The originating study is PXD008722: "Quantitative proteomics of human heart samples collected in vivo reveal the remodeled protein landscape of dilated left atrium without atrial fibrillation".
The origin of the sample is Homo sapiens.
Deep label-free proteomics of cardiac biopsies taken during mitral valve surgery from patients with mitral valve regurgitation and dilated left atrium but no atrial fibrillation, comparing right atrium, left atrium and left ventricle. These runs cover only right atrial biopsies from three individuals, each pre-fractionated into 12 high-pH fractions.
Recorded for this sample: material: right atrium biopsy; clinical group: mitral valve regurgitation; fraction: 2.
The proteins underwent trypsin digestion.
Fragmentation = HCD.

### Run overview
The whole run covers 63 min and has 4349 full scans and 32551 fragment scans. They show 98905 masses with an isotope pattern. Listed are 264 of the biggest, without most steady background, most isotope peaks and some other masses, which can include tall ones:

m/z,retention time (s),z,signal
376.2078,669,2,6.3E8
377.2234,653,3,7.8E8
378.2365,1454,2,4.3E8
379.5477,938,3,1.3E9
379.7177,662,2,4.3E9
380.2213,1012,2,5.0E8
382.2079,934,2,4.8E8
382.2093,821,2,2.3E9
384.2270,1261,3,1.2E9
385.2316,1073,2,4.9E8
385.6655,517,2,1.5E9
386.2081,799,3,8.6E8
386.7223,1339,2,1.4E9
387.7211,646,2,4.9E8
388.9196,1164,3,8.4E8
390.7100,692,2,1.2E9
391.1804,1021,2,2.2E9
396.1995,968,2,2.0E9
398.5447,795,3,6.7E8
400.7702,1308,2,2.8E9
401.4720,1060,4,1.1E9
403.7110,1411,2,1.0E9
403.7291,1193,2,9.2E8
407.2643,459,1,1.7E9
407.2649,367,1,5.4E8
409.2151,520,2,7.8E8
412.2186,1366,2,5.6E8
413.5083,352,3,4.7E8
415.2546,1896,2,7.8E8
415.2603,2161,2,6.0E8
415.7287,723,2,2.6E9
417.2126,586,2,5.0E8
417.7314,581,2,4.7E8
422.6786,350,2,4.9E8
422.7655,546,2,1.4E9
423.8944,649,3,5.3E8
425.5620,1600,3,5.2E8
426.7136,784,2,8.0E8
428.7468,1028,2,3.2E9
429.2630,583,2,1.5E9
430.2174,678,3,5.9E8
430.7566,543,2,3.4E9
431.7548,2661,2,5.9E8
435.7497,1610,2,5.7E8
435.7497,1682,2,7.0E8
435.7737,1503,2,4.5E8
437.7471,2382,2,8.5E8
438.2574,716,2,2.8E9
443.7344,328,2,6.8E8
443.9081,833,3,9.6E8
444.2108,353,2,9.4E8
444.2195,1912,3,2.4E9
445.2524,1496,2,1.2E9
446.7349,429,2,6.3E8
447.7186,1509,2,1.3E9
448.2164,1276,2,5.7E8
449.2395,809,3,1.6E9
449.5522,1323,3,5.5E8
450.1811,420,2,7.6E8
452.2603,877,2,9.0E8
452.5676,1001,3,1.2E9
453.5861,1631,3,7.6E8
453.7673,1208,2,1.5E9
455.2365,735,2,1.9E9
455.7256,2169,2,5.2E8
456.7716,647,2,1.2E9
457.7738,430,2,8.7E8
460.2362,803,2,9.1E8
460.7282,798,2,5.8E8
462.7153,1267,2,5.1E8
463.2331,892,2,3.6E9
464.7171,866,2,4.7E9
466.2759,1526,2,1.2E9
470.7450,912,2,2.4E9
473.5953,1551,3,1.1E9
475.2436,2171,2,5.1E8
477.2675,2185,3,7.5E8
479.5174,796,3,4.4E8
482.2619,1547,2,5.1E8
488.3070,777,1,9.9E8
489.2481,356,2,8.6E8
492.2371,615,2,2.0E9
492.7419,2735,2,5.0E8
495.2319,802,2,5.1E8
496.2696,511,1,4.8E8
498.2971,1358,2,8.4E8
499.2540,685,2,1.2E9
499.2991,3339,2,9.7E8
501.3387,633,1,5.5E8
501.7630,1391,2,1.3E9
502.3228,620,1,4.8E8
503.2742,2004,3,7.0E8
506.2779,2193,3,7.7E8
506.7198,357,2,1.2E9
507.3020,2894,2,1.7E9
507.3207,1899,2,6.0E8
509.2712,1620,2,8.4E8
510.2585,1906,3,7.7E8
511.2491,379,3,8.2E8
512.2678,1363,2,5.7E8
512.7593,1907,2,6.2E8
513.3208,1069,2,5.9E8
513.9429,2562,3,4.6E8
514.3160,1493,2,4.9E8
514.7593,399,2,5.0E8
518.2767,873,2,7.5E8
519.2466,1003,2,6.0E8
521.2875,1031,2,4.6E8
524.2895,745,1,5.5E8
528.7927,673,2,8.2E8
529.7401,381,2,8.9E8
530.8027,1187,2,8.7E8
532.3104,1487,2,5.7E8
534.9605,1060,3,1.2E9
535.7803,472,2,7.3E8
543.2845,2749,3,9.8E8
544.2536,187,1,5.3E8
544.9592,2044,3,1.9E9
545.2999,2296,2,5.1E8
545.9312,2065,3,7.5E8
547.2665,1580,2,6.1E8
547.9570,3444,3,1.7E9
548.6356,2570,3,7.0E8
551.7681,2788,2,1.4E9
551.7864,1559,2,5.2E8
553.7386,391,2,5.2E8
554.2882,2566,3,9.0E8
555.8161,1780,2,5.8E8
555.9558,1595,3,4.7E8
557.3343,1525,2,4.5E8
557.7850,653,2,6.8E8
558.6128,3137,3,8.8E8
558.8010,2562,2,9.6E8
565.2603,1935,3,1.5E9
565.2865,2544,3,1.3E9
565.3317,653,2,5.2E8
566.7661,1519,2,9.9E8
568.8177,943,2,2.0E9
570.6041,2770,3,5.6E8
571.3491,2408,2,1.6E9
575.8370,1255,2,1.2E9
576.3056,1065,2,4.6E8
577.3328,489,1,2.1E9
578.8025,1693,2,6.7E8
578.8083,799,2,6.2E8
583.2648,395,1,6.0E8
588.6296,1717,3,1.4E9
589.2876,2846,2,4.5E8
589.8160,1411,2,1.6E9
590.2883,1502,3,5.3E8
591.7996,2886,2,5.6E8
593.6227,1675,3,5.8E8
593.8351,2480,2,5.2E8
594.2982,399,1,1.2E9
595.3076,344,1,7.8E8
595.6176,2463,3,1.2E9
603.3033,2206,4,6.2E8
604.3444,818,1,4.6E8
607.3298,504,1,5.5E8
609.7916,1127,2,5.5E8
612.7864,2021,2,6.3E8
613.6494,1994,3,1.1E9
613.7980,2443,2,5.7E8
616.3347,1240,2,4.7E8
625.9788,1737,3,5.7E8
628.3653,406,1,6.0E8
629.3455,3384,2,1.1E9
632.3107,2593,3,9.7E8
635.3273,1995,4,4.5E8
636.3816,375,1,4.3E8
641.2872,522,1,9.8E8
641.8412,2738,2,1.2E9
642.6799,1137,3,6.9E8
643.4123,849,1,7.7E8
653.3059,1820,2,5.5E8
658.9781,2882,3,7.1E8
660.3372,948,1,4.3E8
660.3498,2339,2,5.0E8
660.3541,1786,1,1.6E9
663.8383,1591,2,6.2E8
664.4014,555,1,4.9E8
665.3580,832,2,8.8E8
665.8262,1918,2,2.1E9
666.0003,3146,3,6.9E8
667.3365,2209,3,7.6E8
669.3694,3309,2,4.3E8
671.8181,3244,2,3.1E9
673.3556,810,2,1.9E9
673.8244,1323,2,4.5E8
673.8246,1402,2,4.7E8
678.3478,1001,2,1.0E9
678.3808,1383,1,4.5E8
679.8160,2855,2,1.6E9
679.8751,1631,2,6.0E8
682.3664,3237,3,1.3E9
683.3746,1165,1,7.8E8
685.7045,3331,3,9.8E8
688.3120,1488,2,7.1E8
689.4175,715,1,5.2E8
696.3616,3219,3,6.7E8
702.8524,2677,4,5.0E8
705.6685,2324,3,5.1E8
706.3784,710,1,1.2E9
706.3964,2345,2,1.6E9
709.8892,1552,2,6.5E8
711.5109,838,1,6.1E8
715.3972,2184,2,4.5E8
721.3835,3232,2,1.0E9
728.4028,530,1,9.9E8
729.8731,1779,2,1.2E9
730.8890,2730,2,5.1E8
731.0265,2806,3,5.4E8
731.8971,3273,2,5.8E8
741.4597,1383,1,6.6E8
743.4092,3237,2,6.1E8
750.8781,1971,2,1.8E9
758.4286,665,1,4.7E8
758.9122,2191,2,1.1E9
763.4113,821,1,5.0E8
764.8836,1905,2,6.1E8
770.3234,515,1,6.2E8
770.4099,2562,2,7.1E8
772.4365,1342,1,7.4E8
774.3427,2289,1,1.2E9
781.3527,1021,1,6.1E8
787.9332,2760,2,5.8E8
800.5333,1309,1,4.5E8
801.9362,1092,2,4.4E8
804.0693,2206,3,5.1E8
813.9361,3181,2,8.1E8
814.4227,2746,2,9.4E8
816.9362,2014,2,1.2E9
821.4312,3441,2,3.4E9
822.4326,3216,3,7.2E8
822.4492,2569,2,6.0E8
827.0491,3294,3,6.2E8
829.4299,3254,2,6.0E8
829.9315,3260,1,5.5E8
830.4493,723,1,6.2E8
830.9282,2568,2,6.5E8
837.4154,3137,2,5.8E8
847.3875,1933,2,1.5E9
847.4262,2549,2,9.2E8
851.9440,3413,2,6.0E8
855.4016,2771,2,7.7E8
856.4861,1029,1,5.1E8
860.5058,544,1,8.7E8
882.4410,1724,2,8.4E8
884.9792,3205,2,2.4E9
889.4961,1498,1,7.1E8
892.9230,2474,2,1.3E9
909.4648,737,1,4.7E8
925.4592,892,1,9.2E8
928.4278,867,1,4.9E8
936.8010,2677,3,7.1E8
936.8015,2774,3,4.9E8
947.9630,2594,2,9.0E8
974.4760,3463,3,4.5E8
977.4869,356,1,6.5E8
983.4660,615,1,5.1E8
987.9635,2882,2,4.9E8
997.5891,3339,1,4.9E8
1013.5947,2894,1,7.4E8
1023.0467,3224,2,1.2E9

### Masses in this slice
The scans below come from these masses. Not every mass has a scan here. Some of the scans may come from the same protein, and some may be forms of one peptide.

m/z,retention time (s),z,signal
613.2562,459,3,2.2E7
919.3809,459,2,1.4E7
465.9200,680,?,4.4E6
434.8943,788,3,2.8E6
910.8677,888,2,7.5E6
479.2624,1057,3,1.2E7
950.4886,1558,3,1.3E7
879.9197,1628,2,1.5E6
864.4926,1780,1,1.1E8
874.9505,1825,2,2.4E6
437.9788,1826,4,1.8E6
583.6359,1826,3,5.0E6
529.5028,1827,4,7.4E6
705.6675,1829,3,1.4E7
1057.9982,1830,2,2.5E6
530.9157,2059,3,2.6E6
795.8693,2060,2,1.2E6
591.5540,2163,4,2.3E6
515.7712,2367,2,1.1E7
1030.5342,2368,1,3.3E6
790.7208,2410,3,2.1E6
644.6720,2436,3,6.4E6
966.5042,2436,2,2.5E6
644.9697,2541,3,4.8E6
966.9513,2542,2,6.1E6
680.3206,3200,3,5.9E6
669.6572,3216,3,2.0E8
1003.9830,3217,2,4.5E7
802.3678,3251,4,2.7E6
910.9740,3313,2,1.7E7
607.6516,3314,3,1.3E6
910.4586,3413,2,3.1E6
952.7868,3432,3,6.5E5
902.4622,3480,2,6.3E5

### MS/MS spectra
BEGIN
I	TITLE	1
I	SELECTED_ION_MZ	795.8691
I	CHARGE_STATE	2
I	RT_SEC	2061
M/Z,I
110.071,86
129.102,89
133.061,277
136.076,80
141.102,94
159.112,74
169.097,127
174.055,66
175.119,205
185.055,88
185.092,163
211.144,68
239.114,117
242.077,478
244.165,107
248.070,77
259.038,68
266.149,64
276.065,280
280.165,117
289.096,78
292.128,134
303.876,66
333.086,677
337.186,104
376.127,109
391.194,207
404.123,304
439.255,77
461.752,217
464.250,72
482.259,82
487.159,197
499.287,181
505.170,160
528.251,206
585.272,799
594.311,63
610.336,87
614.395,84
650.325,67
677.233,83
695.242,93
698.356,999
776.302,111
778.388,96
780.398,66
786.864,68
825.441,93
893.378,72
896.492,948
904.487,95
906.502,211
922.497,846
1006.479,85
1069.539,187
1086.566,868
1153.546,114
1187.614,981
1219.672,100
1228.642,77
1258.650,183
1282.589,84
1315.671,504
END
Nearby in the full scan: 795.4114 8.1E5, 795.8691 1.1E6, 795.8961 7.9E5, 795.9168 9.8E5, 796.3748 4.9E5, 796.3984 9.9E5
Top candidate: DC(+57.02)GATW(+3.99)VVLGHSER
Match confidence: 90%
Protein: Triosephosphate isomerase (TPI1, P60174)
Peak annotations: y1 = 175.119, y3 = 391.194, y4 = 528.251, y5 = 585.272, y6 = 698.356, y8 = 896.492, y9 = 1086.566, y10 = 1187.614, y10++ = 594.311, y11 = 1258.650, y12 = 1315.671, b2 = 276.065, b3 = 333.086, b4 = 404.123, b5 = 505.170, b6 = 695.242, b8 = 893.378, y7-NH3 = 780.398, y9-NH3 = 1069.539, b5-H2O = 487.159, b6-H2O = 677.233, b7-H2O = 776.302, a2 = 248.070, a4 = 376.127, parent-H2O++ = 786.864, internal C(+57.02)GA = 289.096, internal TW(+3.99) = 292.128, immonium H = 110.071

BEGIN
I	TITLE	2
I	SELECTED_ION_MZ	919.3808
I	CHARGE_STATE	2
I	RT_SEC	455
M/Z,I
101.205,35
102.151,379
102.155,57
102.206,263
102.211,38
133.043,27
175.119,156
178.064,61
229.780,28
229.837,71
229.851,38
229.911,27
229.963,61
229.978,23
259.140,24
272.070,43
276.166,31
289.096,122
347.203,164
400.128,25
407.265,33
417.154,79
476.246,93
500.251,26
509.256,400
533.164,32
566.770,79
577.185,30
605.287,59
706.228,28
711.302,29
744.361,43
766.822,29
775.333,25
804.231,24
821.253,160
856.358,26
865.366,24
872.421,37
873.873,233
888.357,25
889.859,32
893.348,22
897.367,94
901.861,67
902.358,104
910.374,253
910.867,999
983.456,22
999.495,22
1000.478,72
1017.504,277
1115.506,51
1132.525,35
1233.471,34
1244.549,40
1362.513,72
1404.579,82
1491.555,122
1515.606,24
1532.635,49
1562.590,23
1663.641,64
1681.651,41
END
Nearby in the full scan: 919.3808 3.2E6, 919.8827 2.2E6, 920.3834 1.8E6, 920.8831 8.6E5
Top candidate: C(+57.02)QQC(+57.02)EDQQREEATR
Match confidence: 99%
Protein: Sarcolemmal membrane-associated protein (SLMAP, Q14BN4)
Peak annotations: y1 = 175.119, y2 = 276.166, y3 = 347.203, y4 = 476.246, y5 = 605.287, y8 = 1017.504, y8++ = 509.256, y9 = 1132.525, y9++ = 566.770, y11++ = 711.302, y12++ = 775.333, b2 = 289.096, b3 = 417.154, b4 = 577.185, b5 = 706.228, b6 = 821.253, b9 = 1233.471, b10 = 1362.513, b11 = 1491.555, b12 = 1562.590, b13 = 1663.641, y2-NH3 = 259.140, y6-NH3 = 744.361, y7-NH3 = 872.421, y8-H2O = 999.495, y8-NH3 = 1000.478, y8-H2O++ = 500.251, y9-NH3 = 1115.506, y10-NH3 = 1244.549, y11-NH3 = 1404.579, y12-NH3 = 1532.635, y12-NH3++ = 766.822, b2-NH3 = 272.070, b3-NH3 = 400.128, b6-NH3 = 804.231, a1 = 133.043, parent-H2O++ = 910.374, parent-NH3++ = 910.867, internal QC(+57.02)ED = 533.164

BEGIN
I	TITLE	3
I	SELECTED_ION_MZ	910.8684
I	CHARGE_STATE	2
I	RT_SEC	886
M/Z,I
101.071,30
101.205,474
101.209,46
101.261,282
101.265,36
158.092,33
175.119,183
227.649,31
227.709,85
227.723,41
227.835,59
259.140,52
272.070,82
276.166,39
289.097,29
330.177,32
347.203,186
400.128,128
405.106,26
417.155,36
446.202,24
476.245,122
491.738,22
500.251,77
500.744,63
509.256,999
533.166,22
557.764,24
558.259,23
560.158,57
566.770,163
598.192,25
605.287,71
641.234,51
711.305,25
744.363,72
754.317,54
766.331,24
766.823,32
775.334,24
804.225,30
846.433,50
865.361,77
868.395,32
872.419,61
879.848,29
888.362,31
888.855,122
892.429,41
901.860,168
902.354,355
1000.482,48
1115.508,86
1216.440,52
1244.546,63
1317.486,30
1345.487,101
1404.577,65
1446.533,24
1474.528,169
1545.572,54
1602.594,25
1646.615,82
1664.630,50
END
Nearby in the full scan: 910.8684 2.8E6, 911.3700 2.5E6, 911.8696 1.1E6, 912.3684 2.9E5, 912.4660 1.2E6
Compared with scan 2, this peptide measures about 17.02 Da lighter. The peaks in common include that scan's y1, y2, y3, y4, y5, y8++, y9++ and y11++. Shifted by that mass: scan 2's b3 to 400.128, b4 to 560.158, b6 to 804.225, b9 to 1216.440, b10 to 1345.487.
Top candidate: C(+57.02)QQ(-17.03)C(+57.02)EDQQREEATR
Match confidence: 65%
Competing matches: C(+57.02)Q(-17.03)QC(+57.02)EDQQREEATR (5%)
Same sequence; the site is what is uncertain.
Protein: Sarcolemmal membrane-associated protein (SLMAP, Q14BN4), if the peptide is right
Peak annotations, assuming the first: y1 = 175.119, y2 = 276.166, y3 = 347.203, y4 = 476.245, y5 = 605.287, y8++ = 509.256, y9++ = 566.770, y11++ = 711.305, y12++ = 766.823, b2 = 289.097, b3 = 400.128, b4 = 560.158, b6 = 804.225, b9 = 1216.440, b10 = 1345.487, b11 = 1474.528, b12 = 1545.572, b13 = 1646.615, y1-NH3 = 158.092, y2-NH3 = 259.140, y3-NH3 = 330.177, y6-NH3 = 744.363, y7-NH3 = 872.419, y8-NH3 = 1000.482, y8-H2O++ = 500.251, y8-NH3++ = 500.744, y9-NH3 = 1115.508, y9-H2O++ = 557.764, y9-NH3++ = 558.259, y10-NH3 = 1244.546, y11-NH3 = 1404.577, b2-NH3 = 272.070, a10 = 1317.486, a11 = 1446.533, parent-H2O++ = 901.860, parent-NH3++ = 902.354, internal C(+57.02)ED = 405.106, internal C(+57.02)EDQ = 533.166, immonium Q = 101.071

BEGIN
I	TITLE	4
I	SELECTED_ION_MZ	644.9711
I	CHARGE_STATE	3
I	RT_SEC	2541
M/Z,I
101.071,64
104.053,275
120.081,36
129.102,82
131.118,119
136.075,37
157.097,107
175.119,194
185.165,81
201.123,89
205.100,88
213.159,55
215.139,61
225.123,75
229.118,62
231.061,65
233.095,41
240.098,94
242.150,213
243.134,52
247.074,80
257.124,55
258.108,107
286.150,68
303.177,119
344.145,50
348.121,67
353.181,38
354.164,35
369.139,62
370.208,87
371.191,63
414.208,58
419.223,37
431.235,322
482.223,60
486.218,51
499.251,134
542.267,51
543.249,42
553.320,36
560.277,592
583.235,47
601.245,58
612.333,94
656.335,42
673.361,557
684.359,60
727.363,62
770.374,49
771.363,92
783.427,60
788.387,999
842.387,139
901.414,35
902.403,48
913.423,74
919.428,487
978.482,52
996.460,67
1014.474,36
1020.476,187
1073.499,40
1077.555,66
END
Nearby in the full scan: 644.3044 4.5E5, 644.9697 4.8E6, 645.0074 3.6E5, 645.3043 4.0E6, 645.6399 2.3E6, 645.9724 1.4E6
Top candidate: LQQELDDATMDLEQQR
Match confidence: 99%
Protein: Myosin-14 (MYH14, Q7Z406)
Peak annotations: y1 = 175.119, y2 = 303.177, y3 = 431.235, y4 = 560.277, y5 = 673.361, y6 = 788.387, y7 = 919.428, y8 = 1020.476, b2 = 242.150, b3 = 370.208, b4 = 499.251, b5 = 612.333, b6 = 727.363, b7 = 842.387, b8 = 913.423, b9 = 1014.474, y2-NH3 = 286.150, y3-NH3 = 414.208, y4-H2O = 542.267, y4-NH3 = 543.249, y5-NH3 = 656.335, y6-H2O = 770.374, y6-NH3 = 771.363, y7-H2O = 901.414, y7-NH3 = 902.403, y9-H2O = 1073.499, b2-NH3 = 225.123, b3-NH3 = 353.181, b4-NH3 = 482.223, b9-H2O = 996.460, internal LD-CO = 201.123, internal TM-CO = 205.100, internal EL-CO = 215.139, internal LD = 229.118, internal DD = 231.061, internal TM = 233.095, internal QE-H2O = 240.098, internal EL = 243.134, internal MD = 247.074, internal QQ = 257.124, internal QE = 258.108, internal LDD = 344.145, internal TMD = 348.121, internal QEL = 371.191, internal QELD = 486.218, immonium Q = 101.071, immonium M = 104.053

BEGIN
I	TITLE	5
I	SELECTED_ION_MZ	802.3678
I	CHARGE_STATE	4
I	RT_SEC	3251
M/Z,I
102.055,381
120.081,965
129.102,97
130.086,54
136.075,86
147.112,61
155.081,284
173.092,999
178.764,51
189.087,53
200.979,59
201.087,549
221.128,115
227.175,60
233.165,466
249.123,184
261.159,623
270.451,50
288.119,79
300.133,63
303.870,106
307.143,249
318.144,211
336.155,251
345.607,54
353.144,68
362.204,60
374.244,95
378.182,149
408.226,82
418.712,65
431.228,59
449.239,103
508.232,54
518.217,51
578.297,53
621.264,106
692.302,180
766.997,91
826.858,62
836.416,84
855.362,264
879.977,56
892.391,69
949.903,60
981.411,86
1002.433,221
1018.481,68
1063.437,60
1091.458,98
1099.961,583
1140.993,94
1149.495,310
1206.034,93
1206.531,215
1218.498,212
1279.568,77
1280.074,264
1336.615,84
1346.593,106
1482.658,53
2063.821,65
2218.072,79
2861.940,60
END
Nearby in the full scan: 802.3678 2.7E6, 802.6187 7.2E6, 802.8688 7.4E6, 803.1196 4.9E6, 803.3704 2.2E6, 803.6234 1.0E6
Top candidate: AESTFLFLVGQDDHNWKSEFYANEAC(+57.02)K
Match confidence: 99%
Protein: Acyl-coenzyme A thioesterase 2, mitochondrial (ACOT2, P49753) (or a close relative)
Peak annotations: y1 = 147.112, y2 = 307.143, y3 = 378.182, y5 = 621.264, y6 = 692.302, y7 = 855.362, y8 = 1002.433, y10 = 1218.498, y11 = 1346.593, y14++ = 892.391, y15++ = 949.903, y18++ = 1099.961, y19++ = 1149.495, y20++ = 1206.034, y21++ = 1279.568, b2 = 201.087, b3 = 288.119, y1-H2O = 129.102, y1-NH3 = 130.086, y18-NH3++ = 1091.458, y19-NH3++ = 1140.993, b5-H2O = 518.217, a2 = 173.092, internal ST = 189.087, internal TF-CO = 221.128, internal FL-CO = 233.165, internal TF = 249.123, internal FL = 261.159, internal STF-H2O = 318.144, internal STF = 336.155, internal TFL = 362.204, internal LFL = 374.244, internal FLF = 408.226, internal STFL = 449.239, immonium E = 102.055, immonium F = 120.081, immonium Y = 136.075, y20++ iso1 = 1206.531

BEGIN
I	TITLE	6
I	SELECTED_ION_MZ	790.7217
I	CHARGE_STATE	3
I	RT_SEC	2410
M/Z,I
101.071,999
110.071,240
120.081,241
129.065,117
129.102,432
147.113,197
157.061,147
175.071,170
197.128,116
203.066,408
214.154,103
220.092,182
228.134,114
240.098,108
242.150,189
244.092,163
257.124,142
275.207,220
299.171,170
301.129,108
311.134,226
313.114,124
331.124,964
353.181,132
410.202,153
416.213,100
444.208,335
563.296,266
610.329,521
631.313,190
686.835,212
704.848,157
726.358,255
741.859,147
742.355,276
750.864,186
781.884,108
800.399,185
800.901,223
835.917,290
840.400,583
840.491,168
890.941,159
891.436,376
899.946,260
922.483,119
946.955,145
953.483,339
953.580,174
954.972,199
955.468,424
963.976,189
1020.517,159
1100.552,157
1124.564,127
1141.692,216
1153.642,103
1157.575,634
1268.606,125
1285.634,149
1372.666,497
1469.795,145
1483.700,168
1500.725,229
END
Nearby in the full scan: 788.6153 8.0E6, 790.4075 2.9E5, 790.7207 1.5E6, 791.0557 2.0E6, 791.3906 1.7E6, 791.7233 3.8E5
Top candidate: SDQLQQAVQSQGFINYC(+57.02)QKK
Match confidence: 99%
Protein: Protein transport protein Sec31A (SEC31A, O94979)
Peak annotations: y1 = 147.113, y2 = 275.207, y4 = 563.296, y5 = 726.358, y6 = 840.400, y7 = 953.483, y8 = 1100.552, y9 = 1157.575, y10 = 1285.634, y11 = 1372.666, y11++ = 686.835, y12 = 1500.725, y12++ = 750.864, y13++ = 800.399, y14++ = 835.917, y15++ = 899.946, y16++ = 963.976, y17++ = 1020.517, b2 = 203.066, b3 = 331.124, b4 = 444.208, y1-H2O = 129.102, y10-NH3 = 1268.606, y12-NH3 = 1483.700, y12-H2O++ = 741.859, y12-NH3++ = 742.355, y15-H2O++ = 890.941, y15-NH3++ = 891.436, y16-H2O++ = 954.972, y16-NH3++ = 955.468, b3-H2O = 313.114, a2 = 175.071, a4 = 416.213, internal QL-CO = 214.154, internal VQ = 228.134, internal QL = 242.150, internal DQ = 244.092, internal QQ = 257.124, internal QAV = 299.171, immonium Q = 101.071, immonium F = 120.081, y13++ iso1 = 800.901

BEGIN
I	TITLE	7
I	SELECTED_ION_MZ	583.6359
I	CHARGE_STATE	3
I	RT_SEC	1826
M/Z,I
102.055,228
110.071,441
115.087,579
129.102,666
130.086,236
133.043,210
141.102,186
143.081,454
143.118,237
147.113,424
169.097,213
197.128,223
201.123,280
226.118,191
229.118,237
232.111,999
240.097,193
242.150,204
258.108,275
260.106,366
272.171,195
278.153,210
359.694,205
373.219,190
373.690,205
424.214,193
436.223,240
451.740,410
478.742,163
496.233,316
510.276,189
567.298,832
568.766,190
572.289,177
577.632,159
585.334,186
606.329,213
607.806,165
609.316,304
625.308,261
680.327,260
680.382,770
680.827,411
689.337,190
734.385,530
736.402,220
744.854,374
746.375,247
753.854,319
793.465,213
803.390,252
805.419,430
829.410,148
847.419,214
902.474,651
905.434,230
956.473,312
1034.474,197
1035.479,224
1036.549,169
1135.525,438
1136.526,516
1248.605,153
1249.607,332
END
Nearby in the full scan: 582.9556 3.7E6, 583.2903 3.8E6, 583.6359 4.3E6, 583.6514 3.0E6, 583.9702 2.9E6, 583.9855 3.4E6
Top candidate: C(+57.02)VVHIHTPAGAAVSAMK
Match confidence: 99%
Protein: Alpha-adducin (ADD1, P35611)
Peak annotations: y1 = 147.113, y2 = 278.153, y4 = 436.223, y6 = 606.329, y8 = 734.385, y9 = 805.419, y10 = 902.474, y10++ = 451.740, b2 = 260.106, b4 = 496.233, b5 = 609.316, b6 = 746.375, b6++ = 373.690, b7 = 847.419, b7++ = 424.214, b11++ = 572.289, b12++ = 607.806, y1-H2O = 129.102, y1-NH3 = 130.086, b7-H2O = 829.410, a1 = 133.043, a2 = 232.111, parent-H2O+++ = 577.632, internal PAG = 226.118, internal AAV = 242.150, immonium H = 110.071
Probable second peptide in the scan: KNQTLQNEILGHTPR, 3+, precursor 583.65. Ions: y2 = 272.171, y3 = 373.219, y4 = 510.276, y5 = 567.298, b5 = 585.334, y6 = 680.382, y7 = 793.465, b8 = 956.473, y9 = 1036.549

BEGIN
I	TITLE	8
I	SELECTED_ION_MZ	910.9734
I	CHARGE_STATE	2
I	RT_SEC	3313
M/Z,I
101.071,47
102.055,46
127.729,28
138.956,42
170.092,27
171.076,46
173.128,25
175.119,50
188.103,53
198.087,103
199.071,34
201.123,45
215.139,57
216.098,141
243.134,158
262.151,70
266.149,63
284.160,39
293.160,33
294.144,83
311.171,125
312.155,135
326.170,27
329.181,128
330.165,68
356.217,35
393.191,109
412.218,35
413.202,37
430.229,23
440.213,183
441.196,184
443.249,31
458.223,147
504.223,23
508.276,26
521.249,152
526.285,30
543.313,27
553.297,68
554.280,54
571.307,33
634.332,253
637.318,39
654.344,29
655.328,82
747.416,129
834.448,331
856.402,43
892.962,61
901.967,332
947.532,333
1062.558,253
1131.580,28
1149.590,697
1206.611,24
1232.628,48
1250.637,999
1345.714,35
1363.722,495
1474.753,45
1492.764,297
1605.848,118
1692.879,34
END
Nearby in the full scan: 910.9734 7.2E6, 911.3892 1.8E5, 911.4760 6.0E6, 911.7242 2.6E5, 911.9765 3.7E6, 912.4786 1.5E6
Top candidate: QSLELTSDLSILQMSR
Match confidence: 99%
Protein: Sarcolemmal membrane-associated protein (SLMAP, Q14BN4)
Peak annotations: y1 = 175.119, y2 = 262.151, y3 = 393.191, y4 = 521.249, y5 = 634.332, y6 = 747.416, y7 = 834.448, y8 = 947.532, y9 = 1062.558, y10 = 1149.590, y11 = 1250.637, y12 = 1363.722, y13 = 1492.764, y14 = 1605.848, y15 = 1692.879, b2 = 216.098, b3 = 329.181, b4 = 458.223, b5 = 571.307, y4-NH3 = 504.223, y10-H2O = 1131.580, y11-H2O = 1232.628, y12-H2O = 1345.714, y13-H2O = 1474.753, b2-H2O = 198.087, b2-NH3 = 199.071, b3-H2O = 311.171, b3-NH3 = 312.155, b4-H2O = 440.213, b4-NH3 = 441.196, b5-H2O = 553.297, b5-NH3 = 554.280, b6-H2O = 654.344, b6-NH3 = 655.328, b8-H2O = 856.402, a1 = 101.071, a2 = 188.103, a4 = 430.229, a5 = 543.313, parent-H2O++ = 901.967, internal SL-CO = 173.128, internal SL = 201.123, internal LT = 215.139, internal LE = 243.134, internal SLE = 330.165, internal LEL = 356.217, internal SLEL = 443.249, immonium E = 102.055

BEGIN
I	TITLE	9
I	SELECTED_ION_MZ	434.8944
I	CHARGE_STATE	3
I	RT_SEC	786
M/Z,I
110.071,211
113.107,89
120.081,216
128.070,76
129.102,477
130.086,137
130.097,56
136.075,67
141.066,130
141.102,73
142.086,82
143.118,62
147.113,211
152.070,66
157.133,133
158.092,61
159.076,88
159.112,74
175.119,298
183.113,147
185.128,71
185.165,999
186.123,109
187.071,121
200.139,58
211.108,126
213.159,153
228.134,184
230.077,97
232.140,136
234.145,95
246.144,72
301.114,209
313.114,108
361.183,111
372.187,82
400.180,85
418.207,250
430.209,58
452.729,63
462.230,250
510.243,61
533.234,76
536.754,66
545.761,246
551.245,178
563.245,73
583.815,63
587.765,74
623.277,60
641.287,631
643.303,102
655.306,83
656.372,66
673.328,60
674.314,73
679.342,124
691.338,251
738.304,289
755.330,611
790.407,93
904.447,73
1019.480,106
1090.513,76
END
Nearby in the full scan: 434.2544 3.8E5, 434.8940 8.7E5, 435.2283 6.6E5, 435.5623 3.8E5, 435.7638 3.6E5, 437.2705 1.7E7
Top candidate: VIADNVKDWS(+27.99)K
Match confidence: 60%
Protein: Triosephosphate isomerase (TPI1, P60174), if the peptide is right
Peak annotations: y1 = 147.113, y4 = 563.245, y5 = 691.338, y6 = 790.407, y7 = 904.447, y7++ = 452.729, y8 = 1019.480, y8++ = 510.243, y9 = 1090.513, y9++ = 545.761, b2 = 213.159, y1-H2O = 129.102, y1-NH3 = 130.086, y3-H2O = 430.209, y5-H2O = 673.328, y5-NH3 = 674.314, y9-H2O++ = 536.754, a2 = 185.165, internal ADN = 301.114, internal ADNV = 400.180

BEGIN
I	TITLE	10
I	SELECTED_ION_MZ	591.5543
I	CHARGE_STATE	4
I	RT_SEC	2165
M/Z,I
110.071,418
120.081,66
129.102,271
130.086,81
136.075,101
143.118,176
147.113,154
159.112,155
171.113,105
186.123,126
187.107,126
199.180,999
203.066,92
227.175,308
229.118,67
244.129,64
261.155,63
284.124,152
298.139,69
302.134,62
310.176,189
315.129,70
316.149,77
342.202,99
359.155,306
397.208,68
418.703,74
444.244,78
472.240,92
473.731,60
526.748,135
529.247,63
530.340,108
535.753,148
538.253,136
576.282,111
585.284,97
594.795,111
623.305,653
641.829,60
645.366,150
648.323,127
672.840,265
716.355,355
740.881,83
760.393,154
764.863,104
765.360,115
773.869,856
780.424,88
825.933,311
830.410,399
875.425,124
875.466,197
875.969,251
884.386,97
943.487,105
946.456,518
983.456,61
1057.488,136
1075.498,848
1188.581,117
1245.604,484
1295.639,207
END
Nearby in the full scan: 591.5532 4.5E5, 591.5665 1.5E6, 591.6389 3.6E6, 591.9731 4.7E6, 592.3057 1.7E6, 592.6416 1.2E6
Top candidate: HLRDQADFSVLHYAGKVDYK with an M+1 precursor
Match confidence: 90%
Protein: Myosin-14 (MYH14, Q7Z406)
Peak annotations: y1 = 147.113, y2 = 310.176, y7 = 780.424, y8 = 943.487, b7++ = 418.703, b9++ = 535.753, b10++ = 585.284, b11++ = 641.829, y1-H2O = 129.102, y1-NH3 = 130.086, b9-H2O++ = 526.748, b10-H2O++ = 576.282, immonium H = 110.071, immonium F = 120.081, immonium Y = 136.075

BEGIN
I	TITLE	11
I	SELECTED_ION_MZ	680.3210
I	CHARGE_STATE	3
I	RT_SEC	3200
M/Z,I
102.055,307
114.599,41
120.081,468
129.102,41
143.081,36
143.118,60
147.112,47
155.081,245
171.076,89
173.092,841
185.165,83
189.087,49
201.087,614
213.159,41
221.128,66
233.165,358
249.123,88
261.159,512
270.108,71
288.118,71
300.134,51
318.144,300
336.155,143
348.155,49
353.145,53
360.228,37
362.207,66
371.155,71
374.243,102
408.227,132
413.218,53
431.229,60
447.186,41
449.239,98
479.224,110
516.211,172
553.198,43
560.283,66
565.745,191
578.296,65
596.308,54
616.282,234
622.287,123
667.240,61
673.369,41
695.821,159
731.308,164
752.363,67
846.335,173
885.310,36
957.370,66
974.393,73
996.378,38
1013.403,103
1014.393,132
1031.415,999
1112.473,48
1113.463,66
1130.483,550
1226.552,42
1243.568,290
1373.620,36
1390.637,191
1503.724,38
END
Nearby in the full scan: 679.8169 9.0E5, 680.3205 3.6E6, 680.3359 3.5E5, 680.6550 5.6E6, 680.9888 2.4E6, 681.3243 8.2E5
Compared with scan 5, the neutral mass is about 1167.50 Da lighter. The peaks in common include scan 5's b2, b3 and y1. Shifted by that mass, divided by the ion's charge: scan 5's y18++ to 516.211 (y8++ here), y19++ to 565.745 (y9++ here), y20++ to 622.287 (y10++ here), y21++ to 695.821 (y11++ here).
Top candidate: AESTFLFLVGQDDHNW(+31.99)K
Match confidence: 90%
Protein: Acyl-coenzyme A thioesterase 2, mitochondrial (ACOT2, P49753) (or a close relative)
Peak annotations: y1 = 147.112, y3 = 479.224, y4 = 616.282, y5 = 731.308, y6 = 846.335, y7 = 974.393, y8 = 1031.415, y8++ = 516.211, y9 = 1130.483, y9++ = 565.745, y10 = 1243.568, y10++ = 622.287, y11 = 1390.637, y11++ = 695.821, y12 = 1503.724, y12++ = 752.363, b2 = 201.087, b3 = 288.118, y1-H2O = 129.102, y2-NH3 = 348.155, y4-NH3++ = 300.134, y7-NH3 = 957.370, y8-H2O = 1013.403, y8-NH3 = 1014.393, y9-H2O = 1112.473, y9-NH3 = 1113.463, y11-NH3 = 1373.620, b3-H2O = 270.108, b4-H2O = 371.155, a2 = 173.092, internal ST-H2O = 171.076, internal LV-CO = 185.165, internal ST = 189.087, internal LV = 213.159, internal TF-CO = 221.128, internal FL-CO = 233.165, internal TF = 249.123, internal FL = 261.159, internal STF-H2O = 318.144, internal STF = 336.155, internal FLV = 360.228, internal TFL = 362.207, internal LFL = 374.243, internal FLF = 408.227, internal STFL = 449.239, immonium E = 102.055, immonium F = 120.081

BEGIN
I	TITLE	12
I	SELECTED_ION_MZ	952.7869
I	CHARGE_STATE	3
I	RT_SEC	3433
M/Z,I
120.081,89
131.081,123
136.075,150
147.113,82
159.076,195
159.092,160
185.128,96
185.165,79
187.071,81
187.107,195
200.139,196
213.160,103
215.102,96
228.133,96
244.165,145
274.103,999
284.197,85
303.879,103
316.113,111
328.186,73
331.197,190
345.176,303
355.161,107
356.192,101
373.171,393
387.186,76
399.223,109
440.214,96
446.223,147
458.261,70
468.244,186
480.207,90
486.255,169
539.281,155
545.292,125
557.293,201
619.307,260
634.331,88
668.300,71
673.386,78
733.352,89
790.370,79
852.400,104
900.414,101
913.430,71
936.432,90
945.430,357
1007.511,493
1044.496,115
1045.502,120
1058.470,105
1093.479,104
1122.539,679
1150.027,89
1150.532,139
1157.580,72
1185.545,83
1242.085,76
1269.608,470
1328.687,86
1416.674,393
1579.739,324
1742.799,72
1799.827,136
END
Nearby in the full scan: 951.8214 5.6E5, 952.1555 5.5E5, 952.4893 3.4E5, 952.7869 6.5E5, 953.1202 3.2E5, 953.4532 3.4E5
Top candidate: SADVLALADEAGYYFFN(+0.98)GNYKVDSPK with an M+1 precursor
Match confidence: 90%
Protein: ADAMTS-like protein 2 (ADAMTSL2, Q86TH1)
Peak annotations: y1 = 147.113, y2 = 244.165, y3 = 331.197, y4 = 446.223, y5 = 545.292, y6 = 673.386, y9 = 1007.511, y10 = 1122.539, y11 = 1269.608, y12 = 1416.674, y13 = 1579.739, y13++ = 790.370, y14 = 1742.799, y15 = 1799.827, y15++ = 900.414, y19++ = 1093.479, y20++ = 1150.027, y21++ = 1185.545, y22++ = 1242.085, b2 = 159.076, b3 = 274.103, b4 = 373.171, b5 = 486.255, b6 = 557.293, y4-NH3++ = 215.102, b4-H2O = 355.161, b5-H2O = 468.244, b6-H2O = 539.281, a2 = 131.081, a4 = 345.176, a5 = 458.261, internal LA = 185.128, internal VL-CO = 185.165, internal AD = 187.071, internal VL = 213.160, internal VLA = 284.197, internal ADE = 316.113, internal DVL = 328.186, internal ADVL = 399.223, immonium F = 120.081, immonium Y = 136.075, y20++ iso1 = 1150.532

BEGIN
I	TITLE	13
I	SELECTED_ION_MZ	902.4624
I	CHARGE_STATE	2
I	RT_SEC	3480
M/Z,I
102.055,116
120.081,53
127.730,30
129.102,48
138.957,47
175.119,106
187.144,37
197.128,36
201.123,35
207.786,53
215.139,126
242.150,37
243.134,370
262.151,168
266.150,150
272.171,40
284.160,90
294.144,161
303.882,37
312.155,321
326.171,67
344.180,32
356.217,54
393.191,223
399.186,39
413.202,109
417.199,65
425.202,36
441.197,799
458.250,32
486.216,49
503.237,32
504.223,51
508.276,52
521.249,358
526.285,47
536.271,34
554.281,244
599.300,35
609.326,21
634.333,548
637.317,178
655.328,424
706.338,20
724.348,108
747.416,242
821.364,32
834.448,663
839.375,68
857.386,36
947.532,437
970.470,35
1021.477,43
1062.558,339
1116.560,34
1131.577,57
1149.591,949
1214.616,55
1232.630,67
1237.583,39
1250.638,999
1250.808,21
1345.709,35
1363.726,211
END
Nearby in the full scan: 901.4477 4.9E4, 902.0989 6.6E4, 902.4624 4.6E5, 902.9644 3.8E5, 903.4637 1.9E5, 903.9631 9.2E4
Compared with scan 8, this peptide measures about 17.02 Da lighter. Recurring here: scan 8's y5, y6, y7, y8, y9, y10, y11 and y12. Moved by the same mass: that scan's b3 to 312.155, b4 to 441.197, b5 to 554.281.
Top candidate: (-17.03)-QSLELTSDLSILQMSR
Match confidence: 99%
Protein: Sarcolemmal membrane-associated protein (SLMAP, Q14BN4)
Peak annotations: y1 = 175.119, y2 = 262.151, y3 = 393.191, y4 = 521.249, y5 = 634.333, y6 = 747.416, y7 = 834.448, y8 = 947.532, y9 = 1062.558, y10 = 1149.591, y11 = 1250.638, y12 = 1363.726, b3 = 312.155, b4 = 441.197, b5 = 554.281, b6 = 655.328, b8 = 857.386, b9 = 970.470, y4-H2O = 503.237, y4-NH3 = 504.223, y10-H2O = 1131.577, y11-H2O = 1232.630, y12-H2O = 1345.709, b3-H2O = 294.144, b5-H2O = 536.271, b6-H2O = 637.317, b7-H2O = 724.348, b8-H2O = 839.375, a3 = 284.160, a4 = 413.202, a5 = 526.285, internal LT-CO = 187.144, internal LT-H2O = 197.128, internal SL = 201.123, internal LT = 215.139, internal LQ = 242.150, internal LE = 243.134, internal ELT-H2O = 326.171, internal ELT = 344.180, internal LEL = 356.217, internal LTSD = 417.199, immonium E = 102.055

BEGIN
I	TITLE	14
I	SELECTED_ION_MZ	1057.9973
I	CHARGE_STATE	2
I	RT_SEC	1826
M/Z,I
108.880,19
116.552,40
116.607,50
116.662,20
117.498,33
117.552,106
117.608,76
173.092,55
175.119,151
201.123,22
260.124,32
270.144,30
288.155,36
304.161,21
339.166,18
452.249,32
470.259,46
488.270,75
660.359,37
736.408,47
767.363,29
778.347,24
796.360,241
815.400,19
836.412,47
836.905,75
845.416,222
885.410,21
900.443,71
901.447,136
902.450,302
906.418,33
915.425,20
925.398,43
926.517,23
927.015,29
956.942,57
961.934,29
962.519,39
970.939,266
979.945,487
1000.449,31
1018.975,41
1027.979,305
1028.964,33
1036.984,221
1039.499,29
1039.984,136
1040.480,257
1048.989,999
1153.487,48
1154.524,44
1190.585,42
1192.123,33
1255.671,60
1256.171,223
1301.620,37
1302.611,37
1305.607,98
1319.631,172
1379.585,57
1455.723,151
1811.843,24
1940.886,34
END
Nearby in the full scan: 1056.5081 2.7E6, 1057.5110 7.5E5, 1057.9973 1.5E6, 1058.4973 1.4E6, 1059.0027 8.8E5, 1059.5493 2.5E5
Top candidate: YFDRVDENNPEYLRER
Match confidence: 99%
Protein: Alpha-adducin (ADD1, P35611)
Peak annotations: y1 = 175.119, y2 = 304.161, y5 = 736.408, y9 = 1190.585, y10 = 1319.631, y12++ = 767.363, y13++ = 845.416, b6 = 796.360, b7 = 925.398, b9 = 1153.487, b11 = 1379.585, b14 = 1811.843, b14++ = 906.418, b15 = 1940.886, b15++ = 970.939, y10-H2O = 1301.620, y10-NH3 = 1302.611, y13-H2O++ = 836.412, y13-NH3++ = 836.905, b6-H2O = 778.347, b15-H2O++ = 961.934, parent-H2O++ = 1048.989

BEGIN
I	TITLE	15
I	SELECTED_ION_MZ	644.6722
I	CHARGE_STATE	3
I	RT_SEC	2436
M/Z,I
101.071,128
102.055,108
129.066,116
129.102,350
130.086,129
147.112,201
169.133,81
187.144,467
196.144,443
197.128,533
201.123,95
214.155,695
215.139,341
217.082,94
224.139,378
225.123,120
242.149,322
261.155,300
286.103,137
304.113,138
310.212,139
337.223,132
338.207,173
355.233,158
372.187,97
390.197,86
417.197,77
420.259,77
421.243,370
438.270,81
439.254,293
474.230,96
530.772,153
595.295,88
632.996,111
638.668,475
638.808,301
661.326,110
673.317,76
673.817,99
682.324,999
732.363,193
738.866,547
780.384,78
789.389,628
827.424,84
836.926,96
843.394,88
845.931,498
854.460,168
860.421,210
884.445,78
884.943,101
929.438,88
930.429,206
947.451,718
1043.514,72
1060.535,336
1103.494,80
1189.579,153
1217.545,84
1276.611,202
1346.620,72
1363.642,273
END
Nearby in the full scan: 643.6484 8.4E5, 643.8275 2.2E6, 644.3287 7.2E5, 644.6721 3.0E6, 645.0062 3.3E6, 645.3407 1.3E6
Top candidate: QLLTLSSELSQARDENK
Match confidence: 99%
Protein: Ezrin (EZR, P15311)
Peak annotations: y1 = 147.112, y2 = 261.155, y3 = 390.197, y5 = 661.326, y6 = 732.363, y7 = 860.421, y8 = 947.451, y8++ = 474.230, y9 = 1060.535, y9++ = 530.772, y10 = 1189.579, y10++ = 595.295, y11 = 1276.611, y11++ = 638.808, y12 = 1363.642, y12++ = 682.324, y13++ = 738.866, y14++ = 789.389, y15++ = 845.931, b2 = 242.149, b3 = 355.233, y1-H2O = 129.102, y1-NH3 = 130.086, y3-H2O = 372.187, y7-NH3 = 843.394, y8-H2O = 929.438, y8-NH3 = 930.429, y9-NH3 = 1043.514, y12-NH3 = 1346.620, y12-H2O++ = 673.317, y12-NH3++ = 673.817, y14-H2O++ = 780.384, y15-H2O++ = 836.926, b2-H2O = 224.139, b2-NH3 = 225.123, b3-H2O = 337.223, b3-NH3 = 338.207, b4-H2O = 438.270, b4-NH3 = 439.254, b8-H2O = 854.460, b15-H2O++ = 827.424, b16-H2O++ = 884.445, b16-NH3++ = 884.943, a1 = 101.071, a2 = 214.155, parent-H2O+++ = 638.668, internal LT-CO = 187.144, internal LT-H2O = 197.128, internal LS = 201.123, internal LT = 215.139, internal SE = 217.082, internal SSE-H2O = 286.103, internal SSE = 304.113, internal LSSE = 417.197, immonium E = 102.055

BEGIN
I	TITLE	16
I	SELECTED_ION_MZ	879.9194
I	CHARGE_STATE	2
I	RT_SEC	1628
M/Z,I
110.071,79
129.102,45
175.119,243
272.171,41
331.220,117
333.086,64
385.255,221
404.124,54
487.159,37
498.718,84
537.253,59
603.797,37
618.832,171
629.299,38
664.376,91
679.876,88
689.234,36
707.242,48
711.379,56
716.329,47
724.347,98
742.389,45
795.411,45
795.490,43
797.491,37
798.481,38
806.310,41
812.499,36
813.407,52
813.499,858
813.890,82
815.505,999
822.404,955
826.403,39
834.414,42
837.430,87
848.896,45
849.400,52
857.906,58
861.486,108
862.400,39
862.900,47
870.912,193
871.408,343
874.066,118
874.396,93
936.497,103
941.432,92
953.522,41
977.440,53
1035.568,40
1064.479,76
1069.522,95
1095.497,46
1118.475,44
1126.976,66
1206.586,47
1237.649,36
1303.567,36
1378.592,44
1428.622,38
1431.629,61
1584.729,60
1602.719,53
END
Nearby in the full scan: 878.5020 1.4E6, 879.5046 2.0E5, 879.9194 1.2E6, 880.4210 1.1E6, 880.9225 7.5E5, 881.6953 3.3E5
Against scan 1, this peptide measures about 168.10 Da heavier. The peaks in common include scan 1's b3, b4 and y1.
Top candidate: DC(+57.02)GATW(+15.99)VVLGHSERR
Match confidence: 75%
Protein: Triosephosphate isomerase (TPI1, P60174), if the peptide is right
Peak annotations: y1 = 175.119, y2 = 331.220, y8 = 953.522, y13++ = 742.389, y14++ = 822.404, b3 = 333.086, b4 = 404.124, b6 = 707.242, b7 = 806.310, b13 = 1428.622, b14 = 1584.729, y6-NH3 = 724.347, y7-NH3 = 837.430, y8-NH3 = 936.497, y9-NH3 = 1035.568, y10-NH3 = 1237.649, y10-H2O++ = 618.832, y14-H2O++ = 813.407, y14-NH3++ = 813.890, b5-H2O = 487.159, b6-H2O = 689.234, parent-H2O++ = 870.912, parent-NH3++ = 871.408, immonium H = 110.071

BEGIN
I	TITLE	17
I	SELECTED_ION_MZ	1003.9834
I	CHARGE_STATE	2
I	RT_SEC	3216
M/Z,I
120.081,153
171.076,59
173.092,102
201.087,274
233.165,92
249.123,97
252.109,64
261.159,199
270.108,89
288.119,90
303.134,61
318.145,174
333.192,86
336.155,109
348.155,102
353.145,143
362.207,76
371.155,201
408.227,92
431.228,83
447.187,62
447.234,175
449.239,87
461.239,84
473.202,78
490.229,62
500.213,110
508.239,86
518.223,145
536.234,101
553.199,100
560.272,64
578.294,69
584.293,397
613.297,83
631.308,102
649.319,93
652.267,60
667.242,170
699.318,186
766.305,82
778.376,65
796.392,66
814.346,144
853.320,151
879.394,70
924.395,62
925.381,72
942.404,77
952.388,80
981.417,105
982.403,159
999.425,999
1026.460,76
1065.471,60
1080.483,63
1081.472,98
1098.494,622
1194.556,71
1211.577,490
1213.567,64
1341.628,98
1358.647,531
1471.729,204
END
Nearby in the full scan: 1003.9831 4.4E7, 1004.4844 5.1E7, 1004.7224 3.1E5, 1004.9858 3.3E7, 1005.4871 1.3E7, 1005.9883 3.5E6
Compared with scan 11, this peptide measures about 31.99 Da lighter. Shared peaks include scan 11's b2 and b3. Moved by the same mass: scan 11's y3 to 447.234, y4 to 584.293, y5 to 699.318, y6 to 814.346, y7 to 942.404.
Top candidate: AESTFLFLVGQDDHNWK
Match confidence: 99%
Protein: Acyl-coenzyme A thioesterase 2, mitochondrial (ACOT2, P49753) (or a close relative)
Peak annotations: y2 = 333.192, y3 = 447.234, y4 = 584.293, y5 = 699.318, y6 = 814.346, y7 = 942.404, y8 = 999.425, y8++ = 500.213, y9 = 1098.494, y10 = 1211.577, y11 = 1358.647, y12 = 1471.729, b2 = 201.087, b3 = 288.119, b5 = 536.234, b6 = 649.319, b7 = 796.392, y7-H2O = 924.395, y7-NH3 = 925.381, y8-H2O = 981.417, y8-NH3 = 982.403, y9-H2O = 1080.483, y9-NH3 = 1081.472, y10-NH3 = 1194.556, y11-NH3 = 1341.628, b3-H2O = 270.108, b4-H2O = 371.155, b5-H2O = 518.223, b6-H2O = 631.308, b7-H2O = 778.376, a2 = 173.092, a5 = 508.239, internal FL-CO = 233.165, internal TF = 249.123, internal HN = 252.109, internal FL = 261.159, internal STF-H2O = 318.145, internal STF = 336.155, internal TFL = 362.207, internal FLF = 408.227, internal STFL = 449.239, immonium F = 120.081

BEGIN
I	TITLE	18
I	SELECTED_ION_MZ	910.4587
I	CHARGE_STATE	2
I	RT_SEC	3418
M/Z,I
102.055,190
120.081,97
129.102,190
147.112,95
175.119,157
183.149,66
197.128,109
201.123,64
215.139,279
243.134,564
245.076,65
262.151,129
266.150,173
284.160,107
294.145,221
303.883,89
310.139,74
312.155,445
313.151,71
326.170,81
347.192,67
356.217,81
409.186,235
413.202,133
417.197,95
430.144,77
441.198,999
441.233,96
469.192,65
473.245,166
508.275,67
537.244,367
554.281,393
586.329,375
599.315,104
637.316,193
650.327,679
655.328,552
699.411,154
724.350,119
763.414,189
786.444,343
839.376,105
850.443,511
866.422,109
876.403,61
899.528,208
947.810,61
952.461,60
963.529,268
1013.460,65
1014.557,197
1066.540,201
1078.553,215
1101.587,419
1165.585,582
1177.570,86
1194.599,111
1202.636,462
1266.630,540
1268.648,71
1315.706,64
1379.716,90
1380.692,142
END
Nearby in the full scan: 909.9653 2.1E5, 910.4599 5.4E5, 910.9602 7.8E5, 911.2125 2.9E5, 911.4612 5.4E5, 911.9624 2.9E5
Relative to scan 13, the neutral mass is about 15.99 Da heavier. Recurring here: that scan's b3, b4, b5, b6, y1 and y2. Shifted by that mass: that scan's y3 to 409.186, y4 to 537.244, y5 to 650.327, y6 to 763.414, y7 to 850.443.
Top candidate: (-17.03)-QSLELTSDLSILQM(+15.99)SR
Match confidence: 99%
Protein: Sarcolemmal membrane-associated protein (SLMAP, Q14BN4)
Peak annotations: y1 = 175.119, y2 = 262.151, y3 = 409.186, y4 = 537.244, y5 = 650.327, y6 = 763.414, y7 = 850.443, y8 = 963.529, y9 = 1078.553, y10 = 1165.585, y11 = 1266.630, y12 = 1379.716, b3 = 312.155, b4 = 441.198, b5 = 554.281, b6 = 655.328, y4-CH4SO = 473.245, y5-CH4SO = 586.329, y6-CH4SO = 699.411, y7-CH4SO = 786.444, y8-CH4SO = 899.528, y9-CH4SO = 1014.557, y10-CH4SO = 1101.587, y11-CH4SO = 1202.636, b3-H2O = 294.145, b6-H2O = 637.316, b7-H2O = 724.350, b8-H2O = 839.376, b9-H2O = 952.461, a3 = 284.160, a4 = 413.202, internal LT-H2O = 197.128, internal SL = 201.123, internal LT = 215.139, internal LE = 243.134, internal LEL = 356.217, internal LTSD = 417.197, immonium E = 102.055

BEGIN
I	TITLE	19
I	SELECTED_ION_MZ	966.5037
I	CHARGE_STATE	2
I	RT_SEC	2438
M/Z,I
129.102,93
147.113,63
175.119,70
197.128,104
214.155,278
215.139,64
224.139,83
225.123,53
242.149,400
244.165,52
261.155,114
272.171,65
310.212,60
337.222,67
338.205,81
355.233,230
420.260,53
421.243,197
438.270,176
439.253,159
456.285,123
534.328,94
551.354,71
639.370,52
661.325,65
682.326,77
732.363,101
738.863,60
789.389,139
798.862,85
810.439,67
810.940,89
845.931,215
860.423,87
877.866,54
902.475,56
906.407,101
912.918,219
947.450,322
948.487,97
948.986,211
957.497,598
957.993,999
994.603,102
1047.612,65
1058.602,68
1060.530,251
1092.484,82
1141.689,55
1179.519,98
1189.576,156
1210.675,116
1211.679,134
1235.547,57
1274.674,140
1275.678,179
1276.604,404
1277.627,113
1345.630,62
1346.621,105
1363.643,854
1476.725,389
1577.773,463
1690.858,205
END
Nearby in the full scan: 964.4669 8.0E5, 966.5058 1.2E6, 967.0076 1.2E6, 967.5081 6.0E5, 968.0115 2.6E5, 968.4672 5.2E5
Same neutral mass as scan 15, at another charge and at about the same time. Recurring here: that scan's y9, y10, y11, y12, y12++, y13++, y14++ and y15++.
Top candidate: QLLTLSSELSQARDENK
Match confidence: 99%
Protein: Ezrin (EZR, P15311)
Peak annotations: y1 = 147.113, y2 = 261.155, y5 = 661.325, y6 = 732.363, y7 = 860.423, y8 = 947.450, y9 = 1060.530, y10 = 1189.576, y11 = 1276.604, y12 = 1363.643, y12++ = 682.326, y13 = 1476.725, y13++ = 738.863, y14 = 1577.773, y14++ = 789.389, y15 = 1690.858, y15++ = 845.931, y16++ = 902.475, b2 = 242.149, b3 = 355.233, b4 = 456.285, y1-H2O = 129.102, y12-H2O = 1345.630, y12-NH3 = 1346.621, b2-H2O = 224.139, b2-NH3 = 225.123, b3-H2O = 337.222, b3-NH3 = 338.205, b4-H2O = 438.270, b4-NH3 = 439.253, b5-H2O = 551.354, b6-NH3 = 639.370, a2 = 214.155, parent-H2O++ = 957.497, parent-NH3++ = 957.993, internal LT-H2O = 197.128, internal LT = 215.139

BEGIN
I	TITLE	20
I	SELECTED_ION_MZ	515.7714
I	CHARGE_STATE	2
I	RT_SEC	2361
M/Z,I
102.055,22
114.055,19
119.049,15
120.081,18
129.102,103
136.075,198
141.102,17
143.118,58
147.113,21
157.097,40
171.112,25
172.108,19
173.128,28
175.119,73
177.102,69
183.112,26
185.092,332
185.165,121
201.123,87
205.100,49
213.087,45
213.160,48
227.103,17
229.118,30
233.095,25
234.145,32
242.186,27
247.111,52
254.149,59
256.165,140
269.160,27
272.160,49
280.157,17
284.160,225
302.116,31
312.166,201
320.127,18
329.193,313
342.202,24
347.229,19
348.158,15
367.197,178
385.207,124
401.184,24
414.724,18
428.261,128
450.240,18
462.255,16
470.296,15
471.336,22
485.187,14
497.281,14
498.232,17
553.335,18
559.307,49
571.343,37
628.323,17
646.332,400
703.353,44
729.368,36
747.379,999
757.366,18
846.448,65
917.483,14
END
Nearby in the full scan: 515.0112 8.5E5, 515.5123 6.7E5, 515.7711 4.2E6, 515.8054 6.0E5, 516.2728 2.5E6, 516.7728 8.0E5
Top candidate: (+42.01)-AAVTMSVPGR
Match confidence: 99%
Protein: Myosin-14 (MYH14, Q7Z406)
Peak annotations: y1 = 175.119, y3 = 329.193, y4 = 428.261, y6 = 646.332, y7 = 747.379, y8 = 846.448, y9 = 917.483, b1 = 114.055, b2 = 185.092, b3 = 284.160, b4 = 385.207, y3-NH3 = 312.166, y5-H2O = 497.281, y6-H2O = 628.323, y7-H2O = 729.368, y8-H2O++ = 414.724, y9-H2O++ = 450.240, b4-H2O = 367.197, b5-H2O = 498.232, a2 = 157.097, a3 = 256.165, internal AV-CO = 143.118, internal AV = 171.112, internal VT-CO = 173.128, internal VT-H2O = 183.112, internal VT = 201.123, internal TM-CO = 205.100, internal TM = 233.095, internal VPG = 254.149, internal AVT = 272.160, internal TMS-H2O = 302.116, internal TMS = 320.127

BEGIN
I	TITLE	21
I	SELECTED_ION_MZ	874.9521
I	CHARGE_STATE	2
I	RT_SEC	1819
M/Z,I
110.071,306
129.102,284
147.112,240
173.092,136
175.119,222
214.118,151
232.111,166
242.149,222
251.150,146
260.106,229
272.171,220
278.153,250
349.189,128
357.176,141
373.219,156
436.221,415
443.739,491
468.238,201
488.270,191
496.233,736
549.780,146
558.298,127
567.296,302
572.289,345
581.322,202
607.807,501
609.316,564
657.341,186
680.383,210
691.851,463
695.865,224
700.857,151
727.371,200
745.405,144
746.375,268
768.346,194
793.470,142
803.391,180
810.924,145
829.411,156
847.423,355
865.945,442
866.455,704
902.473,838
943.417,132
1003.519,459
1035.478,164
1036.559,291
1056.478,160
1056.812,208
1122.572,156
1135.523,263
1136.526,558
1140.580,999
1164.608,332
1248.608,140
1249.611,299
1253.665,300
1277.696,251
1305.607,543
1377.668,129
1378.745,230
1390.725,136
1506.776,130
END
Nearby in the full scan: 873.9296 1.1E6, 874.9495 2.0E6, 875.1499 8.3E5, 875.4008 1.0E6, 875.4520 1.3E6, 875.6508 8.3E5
The same neutral mass as scan 7, at another charge and at about the same time. The peaks in common include that scan's b6, b7, b11++, b12++, y1, y2, y4 and y10.
Top candidate: C(+57.02)VVHIHTPAGAAVSAMK
Match confidence: 99%
Protein: Alpha-adducin (ADD1, P35611)
Peak annotations: y1 = 147.112, y2 = 278.153, y3 = 349.189, y4 = 436.221, y10 = 902.473, y11 = 1003.519, y12 = 1140.580, y13 = 1253.665, y14 = 1390.725, y14++ = 695.865, y15++ = 745.405, b2 = 260.106, b4 = 496.233, b5 = 609.316, b6 = 746.375, b7 = 847.423, b11++ = 572.289, b12++ = 607.807, b13++ = 657.341, b14++ = 700.857, y1-H2O = 129.102, y12-H2O = 1122.572, b7-H2O = 829.411, b14-H2O++ = 691.851, b15-H2O++ = 727.371, a2 = 232.111, a4 = 468.238, a5 = 581.322, parent-H2O++ = 865.945, internal AAV = 242.149, internal HI = 251.150, immonium H = 110.071

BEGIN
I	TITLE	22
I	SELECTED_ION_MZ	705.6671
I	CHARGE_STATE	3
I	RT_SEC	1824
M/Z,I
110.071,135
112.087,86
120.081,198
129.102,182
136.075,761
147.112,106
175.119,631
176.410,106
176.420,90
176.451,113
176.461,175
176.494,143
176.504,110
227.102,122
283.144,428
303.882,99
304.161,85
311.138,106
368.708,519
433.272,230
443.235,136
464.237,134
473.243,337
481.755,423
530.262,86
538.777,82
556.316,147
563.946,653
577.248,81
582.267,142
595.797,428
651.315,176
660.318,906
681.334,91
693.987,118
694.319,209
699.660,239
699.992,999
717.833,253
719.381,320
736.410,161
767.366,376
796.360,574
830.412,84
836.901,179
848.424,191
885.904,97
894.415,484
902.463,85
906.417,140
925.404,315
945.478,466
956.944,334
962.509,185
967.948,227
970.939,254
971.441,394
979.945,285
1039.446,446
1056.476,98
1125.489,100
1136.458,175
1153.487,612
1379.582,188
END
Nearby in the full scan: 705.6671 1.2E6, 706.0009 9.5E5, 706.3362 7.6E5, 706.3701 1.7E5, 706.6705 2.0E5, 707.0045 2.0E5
Same neutral mass as scan 14, in a different charge state and at about the same time. Recurring here: scan 14's b9, b11, b14++, b15++, y1, y2, y5 and y12++.
Top candidate: YFDRVDENNPEYLRER
Match confidence: 99%
Protein: Alpha-adducin (ADD1, P35611)
Peak annotations: y1 = 175.119, y2 = 304.161, y5 = 736.410, y5++ = 368.708, y7 = 962.509, y7++ = 481.755, y8++ = 538.777, y9++ = 595.797, y10++ = 660.318, y11++ = 717.833, y12++ = 767.366, y13+++ = 563.946, b2 = 311.138, b4 = 582.267, b5 = 681.334, b6 = 796.360, b7 = 925.404, b8 = 1039.446, b9 = 1153.487, b9++ = 577.248, b11 = 1379.582, b14++ = 906.417, b15++ = 970.939, y3-NH3 = 443.235, y4-NH3 = 556.316, y5-NH3 = 719.381, y6-NH3 = 848.424, y7-NH3 = 945.478, y7-NH3++ = 473.243, y8-NH3++ = 530.262, y10-H2O++ = 651.315, y13-NH3++ = 836.901, y14-NH3++ = 894.415, y15-NH3++ = 967.948, b9-NH3 = 1136.458, a2 = 283.144, a9 = 1125.489, parent-H2O+++ = 699.660, parent-NH3+++ = 699.992, internal PE = 227.102, immonium R-NH3 = 112.087, immonium F = 120.081, immonium Y = 136.075, b15++ iso1 = 971.441

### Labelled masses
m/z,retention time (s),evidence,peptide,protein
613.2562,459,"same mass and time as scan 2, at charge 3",C(+57.02)QQC(+57.02)EDQQREEATR,SLMAP
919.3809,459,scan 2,C(+57.02)QQC(+57.02)EDQQREEATR,SLMAP
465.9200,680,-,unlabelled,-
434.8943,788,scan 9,VIADNVKDWS(+27.99)K (uncertain),"TPI1, if the peptide is right"
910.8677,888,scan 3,C(+57.02)QQ(-17.03)C(+57.02)EDQQREEATR (uncertain),"SLMAP, if the peptide is right"
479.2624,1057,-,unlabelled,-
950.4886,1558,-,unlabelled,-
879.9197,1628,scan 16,DC(+57.02)GATW(+15.99)VVLGHSERR (uncertain),"TPI1, if the peptide is right"
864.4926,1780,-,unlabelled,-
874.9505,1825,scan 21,C(+57.02)VVHIHTPAGAAVSAMK,ADD1
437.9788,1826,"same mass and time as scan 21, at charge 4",C(+57.02)VVHIHTPAGAAVSAMK,ADD1
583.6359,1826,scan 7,C(+57.02)VVHIHTPAGAAVSAMK,ADD1
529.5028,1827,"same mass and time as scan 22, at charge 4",YFDRVDENNPEYLRER,ADD1
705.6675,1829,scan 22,YFDRVDENNPEYLRER,ADD1
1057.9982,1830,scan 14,YFDRVDENNPEYLRER,ADD1
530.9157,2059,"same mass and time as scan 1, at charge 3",DC(+57.02)GATW(+3.99)VVLGHSER,TPI1
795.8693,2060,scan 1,DC(+57.02)GATW(+3.99)VVLGHSER,TPI1
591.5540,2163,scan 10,HLRDQADFSVLHYAGKVDYK with an M+1 precursor,MYH14
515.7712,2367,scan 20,(+42.01)-AAVTMSVPGR,MYH14
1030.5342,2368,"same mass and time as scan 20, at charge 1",(+42.01)-AAVTMSVPGR,MYH14
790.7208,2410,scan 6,SDQLQQAVQSQGFINYC(+57.02)QKK,SEC31A
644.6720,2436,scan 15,QLLTLSSELSQARDENK,EZR
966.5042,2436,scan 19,QLLTLSSELSQARDENK,EZR
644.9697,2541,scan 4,LQQELDDATMDLEQQR,MYH14
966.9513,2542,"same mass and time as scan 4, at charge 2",LQQELDDATMDLEQQR,MYH14
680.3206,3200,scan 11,AESTFLFLVGQDDHNW(+31.99)K,ACOT2 (or a close relative)
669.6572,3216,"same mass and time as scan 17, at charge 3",AESTFLFLVGQDDHNWK,ACOT2 (or a close relative)
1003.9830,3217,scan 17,AESTFLFLVGQDDHNWK,ACOT2 (or a close relative)
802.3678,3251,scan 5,AESTFLFLVGQDDHNWKSEFYANEAC(+57.02)K,ACOT2 (or a close relative)
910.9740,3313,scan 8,QSLELTSDLSILQMSR,SLMAP
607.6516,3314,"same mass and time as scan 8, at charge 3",QSLELTSDLSILQMSR,SLMAP
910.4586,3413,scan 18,(-17.03)-QSLELTSDLSILQM(+15.99)SR,SLMAP
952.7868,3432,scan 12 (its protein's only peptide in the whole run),SADVLALADEAGYYFFN(+0.98)GNYKVDSPK with an M+1 precursor,ADAMTSL2 (rests on one peptide)
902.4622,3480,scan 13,(-17.03)-QSLELTSDLSILQMSR,SLMAP

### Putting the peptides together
- Scans 2, 8, 13 and 18: 2 peptides of Sarcolemmal membrane-associated protein (SLMAP, Q14BN4). These scans cover residues 641-654 and 700-715 of its 828 residues. Scan 3 may belong here too.
- Scans 4, 10 and 20: 3 peptides of Myosin-14 (MYH14, Q7Z406). These scans cover residues 2-11, 587-606 and 1442-1457 of its 1995 residues.
- Scans 5, 11 and 17: 2 peptides of Acyl-coenzyme A thioesterase 2, mitochondrial (ACOT2, P49753). These scans cover residues 376-402 of its 483 residues. Each could also come from a close relative.
- Scans 7, 14, 21 and 22: 2 peptides of Alpha-adducin (ADD1, P35611). These scans cover residues 24-39 and 236-252 of its 737 residues.